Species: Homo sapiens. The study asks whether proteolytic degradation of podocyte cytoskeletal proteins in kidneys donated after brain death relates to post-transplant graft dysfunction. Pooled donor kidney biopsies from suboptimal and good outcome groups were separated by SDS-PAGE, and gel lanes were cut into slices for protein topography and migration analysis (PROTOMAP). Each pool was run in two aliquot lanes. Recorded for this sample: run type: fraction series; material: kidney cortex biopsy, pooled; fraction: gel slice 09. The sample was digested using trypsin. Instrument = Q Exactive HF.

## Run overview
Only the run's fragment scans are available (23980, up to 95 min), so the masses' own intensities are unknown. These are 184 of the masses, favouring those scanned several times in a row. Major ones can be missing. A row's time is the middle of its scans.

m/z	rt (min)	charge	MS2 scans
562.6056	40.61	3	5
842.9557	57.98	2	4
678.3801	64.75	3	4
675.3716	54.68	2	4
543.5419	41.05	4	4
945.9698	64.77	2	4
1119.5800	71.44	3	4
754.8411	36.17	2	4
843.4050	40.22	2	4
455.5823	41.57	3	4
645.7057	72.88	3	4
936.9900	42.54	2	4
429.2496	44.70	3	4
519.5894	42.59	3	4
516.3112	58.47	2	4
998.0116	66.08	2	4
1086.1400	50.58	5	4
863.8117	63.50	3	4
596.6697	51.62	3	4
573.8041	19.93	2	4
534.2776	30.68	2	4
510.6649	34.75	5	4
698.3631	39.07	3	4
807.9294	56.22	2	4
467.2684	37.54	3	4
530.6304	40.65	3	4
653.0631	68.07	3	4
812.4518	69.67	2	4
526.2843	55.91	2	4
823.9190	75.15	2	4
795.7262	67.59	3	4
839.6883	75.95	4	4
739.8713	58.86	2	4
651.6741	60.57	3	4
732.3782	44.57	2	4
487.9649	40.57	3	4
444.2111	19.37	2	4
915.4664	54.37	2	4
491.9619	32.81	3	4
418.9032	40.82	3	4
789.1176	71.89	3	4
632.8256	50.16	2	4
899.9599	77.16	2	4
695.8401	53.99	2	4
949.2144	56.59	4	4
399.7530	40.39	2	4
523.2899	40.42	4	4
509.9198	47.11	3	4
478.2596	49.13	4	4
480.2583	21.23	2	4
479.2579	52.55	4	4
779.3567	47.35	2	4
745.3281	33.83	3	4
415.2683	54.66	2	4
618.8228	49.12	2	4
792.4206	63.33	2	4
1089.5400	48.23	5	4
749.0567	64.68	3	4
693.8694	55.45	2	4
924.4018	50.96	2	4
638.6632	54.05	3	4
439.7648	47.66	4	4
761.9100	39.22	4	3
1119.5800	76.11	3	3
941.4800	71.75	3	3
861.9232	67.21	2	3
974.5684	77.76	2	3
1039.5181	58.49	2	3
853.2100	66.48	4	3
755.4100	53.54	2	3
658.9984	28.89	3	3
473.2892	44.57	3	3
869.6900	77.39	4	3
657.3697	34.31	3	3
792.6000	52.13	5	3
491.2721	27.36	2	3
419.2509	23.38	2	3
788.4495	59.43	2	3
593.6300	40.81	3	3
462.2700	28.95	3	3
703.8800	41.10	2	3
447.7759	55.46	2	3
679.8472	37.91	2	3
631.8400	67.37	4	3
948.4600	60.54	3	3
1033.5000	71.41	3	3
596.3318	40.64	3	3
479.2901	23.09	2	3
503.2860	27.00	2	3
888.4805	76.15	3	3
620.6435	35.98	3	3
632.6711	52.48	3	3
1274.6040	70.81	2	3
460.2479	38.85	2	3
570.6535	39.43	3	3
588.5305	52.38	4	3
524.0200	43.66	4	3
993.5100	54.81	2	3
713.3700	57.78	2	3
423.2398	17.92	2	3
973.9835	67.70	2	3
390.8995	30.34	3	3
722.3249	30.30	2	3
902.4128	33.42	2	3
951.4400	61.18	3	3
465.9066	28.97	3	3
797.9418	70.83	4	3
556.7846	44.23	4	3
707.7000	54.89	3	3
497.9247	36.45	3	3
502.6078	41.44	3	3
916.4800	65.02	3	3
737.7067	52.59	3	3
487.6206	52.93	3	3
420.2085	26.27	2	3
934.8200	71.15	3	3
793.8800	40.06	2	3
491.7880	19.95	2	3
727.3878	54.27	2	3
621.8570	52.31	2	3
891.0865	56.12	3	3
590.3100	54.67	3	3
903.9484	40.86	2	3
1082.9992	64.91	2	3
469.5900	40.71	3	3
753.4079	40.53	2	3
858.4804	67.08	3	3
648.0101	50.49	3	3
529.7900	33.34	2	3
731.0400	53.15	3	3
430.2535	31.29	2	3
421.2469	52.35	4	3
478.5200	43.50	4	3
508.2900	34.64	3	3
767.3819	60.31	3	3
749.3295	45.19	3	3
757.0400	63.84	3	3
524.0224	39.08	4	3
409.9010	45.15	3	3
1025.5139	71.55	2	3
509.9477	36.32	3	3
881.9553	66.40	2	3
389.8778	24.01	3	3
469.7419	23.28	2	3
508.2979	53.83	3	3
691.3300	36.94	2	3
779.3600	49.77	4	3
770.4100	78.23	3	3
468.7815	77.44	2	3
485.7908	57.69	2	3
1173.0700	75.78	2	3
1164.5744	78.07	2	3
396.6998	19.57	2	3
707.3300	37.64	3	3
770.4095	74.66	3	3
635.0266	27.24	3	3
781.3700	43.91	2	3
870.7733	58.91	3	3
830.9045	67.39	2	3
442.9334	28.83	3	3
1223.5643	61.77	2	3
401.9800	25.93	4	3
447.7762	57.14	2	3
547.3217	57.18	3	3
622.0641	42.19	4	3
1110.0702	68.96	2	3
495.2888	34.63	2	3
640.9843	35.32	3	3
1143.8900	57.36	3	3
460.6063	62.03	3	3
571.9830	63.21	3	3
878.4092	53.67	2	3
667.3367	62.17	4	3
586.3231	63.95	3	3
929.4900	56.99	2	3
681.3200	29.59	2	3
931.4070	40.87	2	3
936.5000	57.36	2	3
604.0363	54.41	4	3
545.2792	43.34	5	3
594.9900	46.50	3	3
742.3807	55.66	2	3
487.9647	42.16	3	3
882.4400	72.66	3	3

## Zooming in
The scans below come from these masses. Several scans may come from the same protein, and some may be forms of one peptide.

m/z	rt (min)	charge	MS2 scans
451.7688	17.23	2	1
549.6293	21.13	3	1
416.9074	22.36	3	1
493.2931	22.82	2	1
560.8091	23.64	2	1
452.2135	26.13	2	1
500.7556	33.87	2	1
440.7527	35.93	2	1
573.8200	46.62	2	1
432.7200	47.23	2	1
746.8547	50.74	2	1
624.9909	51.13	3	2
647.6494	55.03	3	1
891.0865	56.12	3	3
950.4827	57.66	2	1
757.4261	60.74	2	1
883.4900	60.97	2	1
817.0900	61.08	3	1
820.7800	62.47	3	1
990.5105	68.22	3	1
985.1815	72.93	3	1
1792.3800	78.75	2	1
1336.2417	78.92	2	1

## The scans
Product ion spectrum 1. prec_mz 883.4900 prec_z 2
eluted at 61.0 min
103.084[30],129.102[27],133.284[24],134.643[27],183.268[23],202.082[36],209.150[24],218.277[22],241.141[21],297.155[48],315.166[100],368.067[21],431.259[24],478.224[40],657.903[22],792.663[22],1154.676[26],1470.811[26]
Possible sequences:
#1 NSIYVIQQGAFLGLNK as its M+1 isotope - 90%
Fragment matches:
431.259 y4
202.082 b2 +NS
315.166 b3 +I
478.224 b4 +Y
129.102 y1-H2O
297.155 b3-H2O

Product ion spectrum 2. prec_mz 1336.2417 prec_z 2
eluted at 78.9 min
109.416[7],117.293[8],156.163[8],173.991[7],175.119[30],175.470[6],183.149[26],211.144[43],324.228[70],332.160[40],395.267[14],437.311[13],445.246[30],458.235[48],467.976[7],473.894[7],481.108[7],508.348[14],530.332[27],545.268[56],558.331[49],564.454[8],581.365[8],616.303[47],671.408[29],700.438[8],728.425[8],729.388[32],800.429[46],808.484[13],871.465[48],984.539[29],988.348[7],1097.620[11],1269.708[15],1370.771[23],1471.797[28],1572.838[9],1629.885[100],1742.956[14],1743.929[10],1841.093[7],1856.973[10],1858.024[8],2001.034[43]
Possible sequences:
#1 AYPLLLGSNIGTTTTALLAALASPADR - 99%
Fragment matches:
175.119 y1 +R
458.235 y4 +PAD
545.268 y5 +S
616.303 y6 +A
729.388 y7 +L
800.429 y8 +A
871.465 y9 +A
984.539 y10 +L
1097.620 y11 +L
1269.708 y13 +TA
1370.771 y14 +T
1471.797 y15 +T
1572.838 y16 +T
1629.885 y17 +G
1742.956 y18 +I
1856.973 y19 +N
2001.034 y21 +GS
332.160 b3 +AYP
445.246 b4 +L
558.331 b5 +L
671.408 b6 +L
728.425 b7 +G
530.332 a5
700.438 a7
183.149 int PL-CO
211.144 int PL
324.228 int PLL
437.311 int PLLL
581.365 int PLLLGS

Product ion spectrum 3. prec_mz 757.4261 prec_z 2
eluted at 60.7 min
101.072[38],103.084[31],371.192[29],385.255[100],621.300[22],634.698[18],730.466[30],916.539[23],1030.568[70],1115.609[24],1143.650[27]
Possible sequences:
#1 IEQLNADVFVPLR - 90%
Fragment matches:
385.255 y3 +PLR
730.466 y6 +VFV
1030.568 y9 +NAD
1143.650 y10 +L
371.192 b3 +IEQ
101.072 imm(Q)

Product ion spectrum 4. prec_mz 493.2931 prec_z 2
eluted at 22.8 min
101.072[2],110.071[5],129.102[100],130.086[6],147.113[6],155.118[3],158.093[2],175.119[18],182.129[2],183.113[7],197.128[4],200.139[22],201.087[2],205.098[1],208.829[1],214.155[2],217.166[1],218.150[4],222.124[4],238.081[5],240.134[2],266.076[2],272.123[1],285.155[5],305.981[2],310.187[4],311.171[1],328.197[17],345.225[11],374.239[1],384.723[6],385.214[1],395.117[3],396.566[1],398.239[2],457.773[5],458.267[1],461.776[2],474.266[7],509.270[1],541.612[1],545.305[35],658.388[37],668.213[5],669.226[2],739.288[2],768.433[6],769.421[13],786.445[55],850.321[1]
Possible sequences:
#1 AKQIAEAVR - 99%
Fragment matches:
175.119 y1 +R
345.225 y3 +AV
474.266 y4 +E
545.305 y5 +A
658.388 y6 +I
786.445 y7 +Q
457.773 y8²⁺ +K
200.139 b2 +AK
328.197 b3 +Q
158.093 y1-NH3
768.433 y7-H2O
769.421 y7-NH3
384.723 y7-H2O²⁺
385.214 y7-NH3²⁺
182.129 b2-H2O
183.113 b2-NH3
310.187 b3-H2O
311.171 b3-NH3
201.087 int AE
272.123 int AEA
101.072 imm(Q)

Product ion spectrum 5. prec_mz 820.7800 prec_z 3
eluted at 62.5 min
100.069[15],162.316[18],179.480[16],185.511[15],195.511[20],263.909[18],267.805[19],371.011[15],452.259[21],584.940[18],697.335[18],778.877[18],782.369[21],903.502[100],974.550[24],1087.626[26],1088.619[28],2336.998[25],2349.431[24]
Possible sequences:
#1 VKLM[Oxidation]QADLGGTEILAPLQNIYR as its M+1 isotope - 50%
#2 VKLM[Oxidation]Q[Deamidated]ADLGGTEILAPLQNIYR - 10%
Either deamidation, or the instrument picked a heavier isotope.
Fragment matches (best match):
903.502 y7
452.259 y7²⁺
974.550 y8 +A
1087.626 y9 +L

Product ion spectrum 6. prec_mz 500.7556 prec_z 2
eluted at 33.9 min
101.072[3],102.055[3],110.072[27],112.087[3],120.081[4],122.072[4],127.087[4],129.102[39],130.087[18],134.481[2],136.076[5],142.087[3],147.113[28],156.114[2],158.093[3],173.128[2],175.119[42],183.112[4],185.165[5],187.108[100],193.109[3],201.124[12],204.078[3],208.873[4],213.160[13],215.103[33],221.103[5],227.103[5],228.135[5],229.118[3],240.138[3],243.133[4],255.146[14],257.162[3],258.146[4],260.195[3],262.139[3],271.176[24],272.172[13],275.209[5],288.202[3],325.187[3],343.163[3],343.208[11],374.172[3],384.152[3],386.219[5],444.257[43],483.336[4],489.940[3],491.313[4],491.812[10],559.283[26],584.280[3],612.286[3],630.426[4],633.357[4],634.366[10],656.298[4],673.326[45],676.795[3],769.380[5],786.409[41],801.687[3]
Possible sequences:
#1 DVLNDTAPR - 99%
Fragment matches:
175.119 y1 +R
272.172 y2 +P
343.208 y3 +A
444.257 y4 +T
559.283 y5 +D
673.326 y6 +N
786.409 y7 +L
215.103 b2 +DV
158.093 y1-NH3
255.146 y2-NH3
656.298 y6-NH3
769.380 y7-NH3
187.108 a2
185.165 int VL-CO
213.160 int VL
228.135 int LN
343.163 int LND
112.087 imm(R-NH3)

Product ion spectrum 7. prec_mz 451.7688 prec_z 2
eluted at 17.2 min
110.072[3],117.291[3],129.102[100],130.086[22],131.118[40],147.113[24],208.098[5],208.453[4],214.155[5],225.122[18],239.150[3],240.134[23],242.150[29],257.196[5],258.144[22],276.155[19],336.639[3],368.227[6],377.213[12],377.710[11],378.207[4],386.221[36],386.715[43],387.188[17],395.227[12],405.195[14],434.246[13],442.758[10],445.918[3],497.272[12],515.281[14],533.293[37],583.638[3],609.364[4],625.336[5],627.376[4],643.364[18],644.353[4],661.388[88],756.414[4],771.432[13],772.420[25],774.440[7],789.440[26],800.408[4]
Possible sequences:
#1 IQKKEEK - 99%
Fragment matches:
147.113 y1 +K
276.155 y2 +E
405.195 y3 +E
533.293 y4 +K
661.388 y5 +K
789.440 y6 +Q
395.227 y6²⁺
242.150 b2 +IQ
627.376 b5 +KKE
129.102 y1-H2O
130.086 y1-NH3
258.144 y2-H2O
387.188 y3-H2O
515.281 y4-H2O
771.432 y6-H2O
772.420 y6-NH3
386.221 y6-H2O²⁺
386.715 y6-NH3²⁺
225.122 b2-NH3
214.155 a2
257.196 int KK

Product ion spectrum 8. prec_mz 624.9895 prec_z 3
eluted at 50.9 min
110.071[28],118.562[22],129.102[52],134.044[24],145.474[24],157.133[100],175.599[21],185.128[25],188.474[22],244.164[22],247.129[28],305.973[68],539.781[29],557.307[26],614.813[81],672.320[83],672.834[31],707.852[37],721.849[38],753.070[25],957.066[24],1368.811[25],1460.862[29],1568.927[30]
Possible sequences:
#1 SRIEQKEELDDVIALD - 90%
Fragment matches:
134.044 y1 +D
247.129 y2 +L
557.307 b9²⁺
614.813 b10²⁺ +D
672.320 b11²⁺ +D
721.849 b12²⁺ +V

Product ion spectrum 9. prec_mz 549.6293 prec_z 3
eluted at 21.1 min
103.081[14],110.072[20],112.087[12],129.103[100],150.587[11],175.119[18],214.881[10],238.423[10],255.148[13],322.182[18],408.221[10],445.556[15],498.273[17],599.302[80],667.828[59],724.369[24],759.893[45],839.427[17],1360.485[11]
Possible sequences:
#1 KALHSDRPPSASQPR - 99%
Fragment matches:
175.119 y1 +R
839.427 y8
498.273 y9²⁺ +R
599.302 y11²⁺ +SD
667.828 y12²⁺ +H
445.556 y12³⁺
724.369 y13²⁺ +L
759.893 y14²⁺ +A
255.148 y2-NH3
110.072 imm(H)
112.087 imm(R-NH3)

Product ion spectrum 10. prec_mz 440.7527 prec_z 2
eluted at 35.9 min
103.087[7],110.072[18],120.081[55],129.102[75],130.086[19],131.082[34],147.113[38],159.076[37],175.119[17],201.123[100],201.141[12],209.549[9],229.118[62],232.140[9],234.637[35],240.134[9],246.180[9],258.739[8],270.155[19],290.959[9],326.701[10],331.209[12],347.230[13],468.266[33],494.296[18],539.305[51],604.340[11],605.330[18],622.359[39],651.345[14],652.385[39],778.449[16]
Possible sequences:
#1 DLLAHVGR - 99%
Fragment matches:
175.119 y1 +R
232.140 y2 +G
331.209 y3 +V
468.266 y4 +H
234.637 y4²⁺
539.305 y5 +A
270.155 y5²⁺
652.385 y6 +L
326.701 y6²⁺
229.118 b2 +DL
201.123 a2
110.072 imm(H)

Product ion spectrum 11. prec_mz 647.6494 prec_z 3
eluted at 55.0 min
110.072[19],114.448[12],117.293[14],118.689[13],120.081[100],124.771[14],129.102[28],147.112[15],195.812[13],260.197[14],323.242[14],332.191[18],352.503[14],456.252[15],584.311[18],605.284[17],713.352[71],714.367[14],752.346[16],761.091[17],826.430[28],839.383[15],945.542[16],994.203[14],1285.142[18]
Possible sequences:
#1 RAEVQELFESFSADGQK - 99%
Fragment matches:
147.112 y1 +K
332.191 y3 +GQ
605.284 y6 +SAD
752.346 y7 +F
839.383 y8 +S
456.252 b4
584.311 b5 +Q
713.352 b6 +E
826.430 b7 +L
129.102 y1-H2O
120.081 imm(F)

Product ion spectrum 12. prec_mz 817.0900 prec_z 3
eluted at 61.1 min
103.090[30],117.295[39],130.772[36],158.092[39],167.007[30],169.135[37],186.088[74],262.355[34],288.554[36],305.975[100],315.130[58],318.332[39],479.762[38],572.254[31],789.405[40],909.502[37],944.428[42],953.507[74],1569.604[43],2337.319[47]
Possible sequences:
#1 NAELDPVTTEEQVLDVKGYLSK as its M+1 isotope - 60%
Fragment matches:
909.502 y8
953.507 y17²⁺
186.088 b2 +NA
315.130 b3 +E
158.092 a2

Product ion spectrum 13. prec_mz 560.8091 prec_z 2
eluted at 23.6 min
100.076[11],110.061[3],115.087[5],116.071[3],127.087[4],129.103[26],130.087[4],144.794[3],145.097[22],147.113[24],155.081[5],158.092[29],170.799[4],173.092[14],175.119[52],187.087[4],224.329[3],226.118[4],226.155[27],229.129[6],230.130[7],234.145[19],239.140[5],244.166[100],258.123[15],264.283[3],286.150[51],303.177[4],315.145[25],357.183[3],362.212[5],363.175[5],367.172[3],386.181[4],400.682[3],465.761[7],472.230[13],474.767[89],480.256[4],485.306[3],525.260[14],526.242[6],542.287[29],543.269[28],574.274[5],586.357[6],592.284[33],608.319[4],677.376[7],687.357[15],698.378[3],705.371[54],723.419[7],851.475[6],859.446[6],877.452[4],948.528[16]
Possible sequences:
#1 ATPGAHTGAIPK - 99%
Fragment matches:
147.113 y1 +K
244.166 y2 +P
485.306 y5 +GAI
586.357 y6 +T
723.419 y7 +H
362.212 y7²⁺
851.475 y9 +GA
948.528 y10 +P
474.767 y10²⁺
173.092 b2 +AT
877.452 b10
129.103 y1-H2O
130.087 y1-NH3
226.155 y2-H2O
465.761 y10-H2O²⁺
155.081 b2-H2O
859.446 b10-H2O
145.097 a2
226.118 int PGA
363.175 int PGAH
367.172 int GAHT

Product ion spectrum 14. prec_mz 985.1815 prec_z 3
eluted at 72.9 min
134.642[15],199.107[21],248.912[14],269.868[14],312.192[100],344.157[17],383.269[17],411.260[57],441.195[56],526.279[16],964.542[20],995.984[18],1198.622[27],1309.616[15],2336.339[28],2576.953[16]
Possible sequences:
#1 TPIVPVEDLPYTLSMVATIDSQHGIEK - 60%
Fragment matches:
1198.622 y11
199.107 b2 +TP
312.192 b3 +I
411.260 b4 +V
964.542 b9
441.195 int PVED

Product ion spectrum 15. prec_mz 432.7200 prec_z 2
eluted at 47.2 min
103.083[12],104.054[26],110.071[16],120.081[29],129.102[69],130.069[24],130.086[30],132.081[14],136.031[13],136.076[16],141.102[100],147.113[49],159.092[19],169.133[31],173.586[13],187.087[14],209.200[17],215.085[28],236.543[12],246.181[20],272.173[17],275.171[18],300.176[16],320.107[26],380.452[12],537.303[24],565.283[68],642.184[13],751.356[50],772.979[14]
Possible sequences: no peptide assigned

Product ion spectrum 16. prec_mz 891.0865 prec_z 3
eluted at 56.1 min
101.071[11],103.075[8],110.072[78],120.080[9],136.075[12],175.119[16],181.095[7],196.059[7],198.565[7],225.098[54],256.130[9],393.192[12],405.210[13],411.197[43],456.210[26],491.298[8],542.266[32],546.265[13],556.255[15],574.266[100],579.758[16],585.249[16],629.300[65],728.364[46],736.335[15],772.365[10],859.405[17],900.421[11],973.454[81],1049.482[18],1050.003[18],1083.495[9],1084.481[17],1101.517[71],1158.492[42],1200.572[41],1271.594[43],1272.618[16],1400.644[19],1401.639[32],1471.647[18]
Possible sequences:
#1 HSSVYPTQEELEAVQNMVSHTER - 99%
Fragment matches:
175.119 y1 +R
405.210 y3 +TE
542.266 y4 +H
629.300 y5 +S
728.364 y6 +V
859.405 y7 +M
973.454 y8 +N
1101.517 y9 +Q
1200.572 y10 +V
1049.482 y18²⁺
225.098 b2 +HS
411.197 b4 +SV
574.266 b5 +Y
772.365 b7 +PT
900.421 b8 +Q
1158.492 b10 +EE
579.758 b10²⁺
1271.594 b11 +L
1400.644 b12 +E
1471.647 b13 +A
736.335 b13²⁺
1083.495 y9-H2O
1084.481 y9-NH3
393.192 b4-H2O
556.255 b5-H2O
546.265 a5
456.210 int PTQE
585.249 int PTQEE
101.071 imm(Q)
110.072 imm(H)
136.075 imm(Y)
1401.639 b12+i

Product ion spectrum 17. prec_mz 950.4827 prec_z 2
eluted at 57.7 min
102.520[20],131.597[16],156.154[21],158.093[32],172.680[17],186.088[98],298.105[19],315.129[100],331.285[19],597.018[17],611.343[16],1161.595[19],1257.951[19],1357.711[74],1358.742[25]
Possible sequences:
#1 NAELDPVTTEEQVLDVK - 90%
Fragment matches:
1161.595 y10
1357.711 y12 +PV
186.088 b2 +NA
315.129 b3 +E
298.105 b3-NH3
158.093 a2

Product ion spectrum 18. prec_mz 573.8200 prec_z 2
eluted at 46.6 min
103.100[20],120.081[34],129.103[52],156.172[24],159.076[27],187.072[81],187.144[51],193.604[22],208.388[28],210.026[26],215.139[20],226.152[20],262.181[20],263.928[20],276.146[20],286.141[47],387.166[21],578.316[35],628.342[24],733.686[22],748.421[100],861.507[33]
Possible sequences:
#1 GEVLGLSSSLGK - 90%
Fragment matches:
578.316 y6
748.421 y8 +GL
861.507 y9 +L
187.072 b2 +GE
286.141 b3 +V
129.103 y1-H2O
159.076 a2

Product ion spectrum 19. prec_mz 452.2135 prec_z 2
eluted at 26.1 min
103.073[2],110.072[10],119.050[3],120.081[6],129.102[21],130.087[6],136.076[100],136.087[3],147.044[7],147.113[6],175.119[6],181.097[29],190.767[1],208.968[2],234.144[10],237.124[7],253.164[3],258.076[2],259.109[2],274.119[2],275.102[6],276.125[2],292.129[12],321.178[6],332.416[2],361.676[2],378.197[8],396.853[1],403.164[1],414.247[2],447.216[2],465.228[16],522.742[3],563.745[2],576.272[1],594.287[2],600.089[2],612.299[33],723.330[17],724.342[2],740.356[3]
Possible sequences:
#1 YQFSGSSK - 99%
Fragment matches:
147.113 y1 +K
234.144 y2 +S
321.178 y3 +S
378.197 y4 +G
465.228 y5 +S
612.299 y6 +F
740.356 y7 +Q
292.129 b2 +YQ
129.102 y1-H2O
130.087 y1-NH3
447.216 y5-H2O
594.287 y6-H2O
723.330 y7-NH3
361.676 y7-H2O²⁺
274.119 b2-H2O
275.102 b2-NH3
120.081 imm(F)
136.076 imm(Y)

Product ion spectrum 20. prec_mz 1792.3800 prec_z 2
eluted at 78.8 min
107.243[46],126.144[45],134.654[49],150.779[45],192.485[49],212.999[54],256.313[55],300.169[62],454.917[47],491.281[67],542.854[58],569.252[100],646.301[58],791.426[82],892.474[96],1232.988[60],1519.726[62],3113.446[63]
Possible sequences:
#1 WLVEPQIDDPNSNLEEAINEAEAITSVNSLGSK as its M+1 isotope - 45%
#2 WLVEPQIDDPNSNLEEAIN[Deamidated]EAEAITSVNSLGSK - 5%
Either deamidation, or the instrument picked a heavier isotope.
Fragment matches (best match):
491.281 y5
791.426 y8 +SVN
892.474 y9 +T
300.169 b2 +WL
1519.726 y29-NH3²⁺

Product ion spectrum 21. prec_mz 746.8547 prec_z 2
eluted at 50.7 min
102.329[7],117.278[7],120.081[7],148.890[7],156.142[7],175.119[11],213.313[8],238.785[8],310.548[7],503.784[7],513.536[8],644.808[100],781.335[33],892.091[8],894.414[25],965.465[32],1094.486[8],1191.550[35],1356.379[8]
Possible sequences:
#1 GFPPEAINNFC[Carbamidomethyl]AR - 99%
Fragment matches:
175.119 y1 +R
781.335 y6
894.414 y7 +I
965.465 y8 +A
1094.486 y9 +E
1191.550 y10 +P
644.808 y11²⁺ +P
120.081 imm(F)

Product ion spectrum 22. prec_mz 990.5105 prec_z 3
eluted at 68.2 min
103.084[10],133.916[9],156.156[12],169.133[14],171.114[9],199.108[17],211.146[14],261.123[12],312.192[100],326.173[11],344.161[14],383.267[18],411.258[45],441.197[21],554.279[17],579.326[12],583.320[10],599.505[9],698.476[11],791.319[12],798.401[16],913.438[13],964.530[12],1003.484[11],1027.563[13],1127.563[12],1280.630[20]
Possible sequences:
#1 TPIVPVEDLPYTLSM[Oxidation]VATIDSQHGIEK - 90%
Fragment matches:
583.320 y5
798.401 y7 +SQ
913.438 y8 +D
1127.563 y10 +TI
1003.484 y18²⁺
199.108 b2 +TP
312.192 b3 +I
411.258 b4 +V
964.530 b9
1280.630 y12-NH3
171.114 a2
261.123 int PY
441.197 int PVED
554.279 int PVEDL

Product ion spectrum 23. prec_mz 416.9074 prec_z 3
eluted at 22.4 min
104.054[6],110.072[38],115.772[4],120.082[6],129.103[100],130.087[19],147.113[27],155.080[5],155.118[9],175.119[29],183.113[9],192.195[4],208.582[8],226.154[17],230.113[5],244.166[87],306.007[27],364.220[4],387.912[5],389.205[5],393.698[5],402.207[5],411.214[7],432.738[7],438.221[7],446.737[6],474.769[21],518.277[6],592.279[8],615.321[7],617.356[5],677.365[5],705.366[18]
Against scan 13, this peptide measures about 128.10 Da heavier. Shared peaks include scan 13's y1, y2 and y10²⁺.
Possible sequences:
#1 KATPGAHTGAIPK - 90%
Fragment matches:
147.113 y1 +K
244.166 y2 +P
474.769 y10²⁺
411.214 b9²⁺
446.737 b10²⁺ +A
129.103 y1-H2O
130.087 y1-NH3
226.154 y2-H2O
183.113 b2-NH3
438.221 b10-NH3²⁺
155.080 int PG
230.113 int TGA
110.072 imm(H)

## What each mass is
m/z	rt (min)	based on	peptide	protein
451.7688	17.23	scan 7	IQKKEEK	ILF3
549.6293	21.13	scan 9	KALHSDRPPSASQPR	VWA5A
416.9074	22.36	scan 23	KATPGAHTGAIPK	ARMCX2
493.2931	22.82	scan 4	AKQIAEAVR	MFN2
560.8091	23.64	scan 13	ATPGAHTGAIPK	ARMCX2
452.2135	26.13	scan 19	YQFSGSSK	VWA5A
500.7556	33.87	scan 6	DVLNDTAPR	QARS1
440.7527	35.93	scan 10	DLLAHVGR	FAM151A
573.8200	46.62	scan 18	GEVLGLSSSLGK	HPS4
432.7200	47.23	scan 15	unknown	-
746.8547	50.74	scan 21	GFPPEAINNFC[Carbamidomethyl]AR	QARS1
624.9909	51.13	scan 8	SRIEQKEELDDVIALD	UBA2
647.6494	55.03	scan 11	RAEVQELFESFSADGQK	PLCD4
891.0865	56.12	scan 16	HSSVYPTQEELEAVQNMVSHTER	ILF3
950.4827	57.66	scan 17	NAELDPVTTEEQVLDVK	MFN2
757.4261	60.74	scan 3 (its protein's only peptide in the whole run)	IEQLNADVFVPLR	LRRC19 (rests on one peptide)
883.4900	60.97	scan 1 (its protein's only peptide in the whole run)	NSIYVIQQGAFLGLNK as its M+1 isotope	LRRC19 (rests on one peptide)
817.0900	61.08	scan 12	NAELDPVTTEEQVLDVKGYLSK as its M+1 isotope (uncertain)	MFN2, if the peptide is right
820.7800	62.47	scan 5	VKLM[Oxidation]QADLGGTEILAPLQNIYR as its M+1 isotope (uncertain)	VWA5A, if the peptide is right
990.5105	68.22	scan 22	TPIVPVEDLPYTLSM[Oxidation]VATIDSQHGIEK	VWA5A
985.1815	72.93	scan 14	TPIVPVEDLPYTLSMVATIDSQHGIEK (uncertain)	VWA5A, if the peptide is right
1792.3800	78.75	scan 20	WLVEPQIDDPNSNLEEAINEAEAITSVNSLGSK as its M+1 isotope (only a guess)	ENDOD1, if the peptide is right
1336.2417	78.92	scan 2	AYPLLLGSNIGTTTTALLAALASPADR	SLC34A3

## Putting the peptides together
- Scans 1 and 3: 2 peptides of Leucine-rich repeat-containing protein 19 (LRRC19, Q9H756). These scans cover residues 107-122 and 133-145 of its 370 residues.
- Scans 4 and 17: 2 peptides of Mitofusin-2 (MFN2, O95140). These scans cover residues 63-79 and 365-373 of its 757 residues. Scan 12 may belong here too.
- Scans 6 and 21: 2 peptides of Glutamine--tRNA ligase (QARS1, P47897). These scans cover residues 526-538 and 559-567 of its 775 residues.
- Scans 7 and 16: 2 peptides of Interleukin enhancer-binding factor 3 (ILF3, Q12906). These scans cover residues 18-40 and 390-396 of its 894 residues.
- Scans 9, 19 and 22: 3 peptides of von Willebrand factor A domain-containing protein 5A (VWA5A, O00534). These scans cover residues 153-160, 168-194 and 630-644 of its 786 residues. Scans 5 and 14 may belong here too.
- Scans 13 and 23: 2 peptides of Armadillo repeat-containing X-linked protein 2 (ARMCX2, Q7L311). These scans cover residues 258-270 of its 632 residues.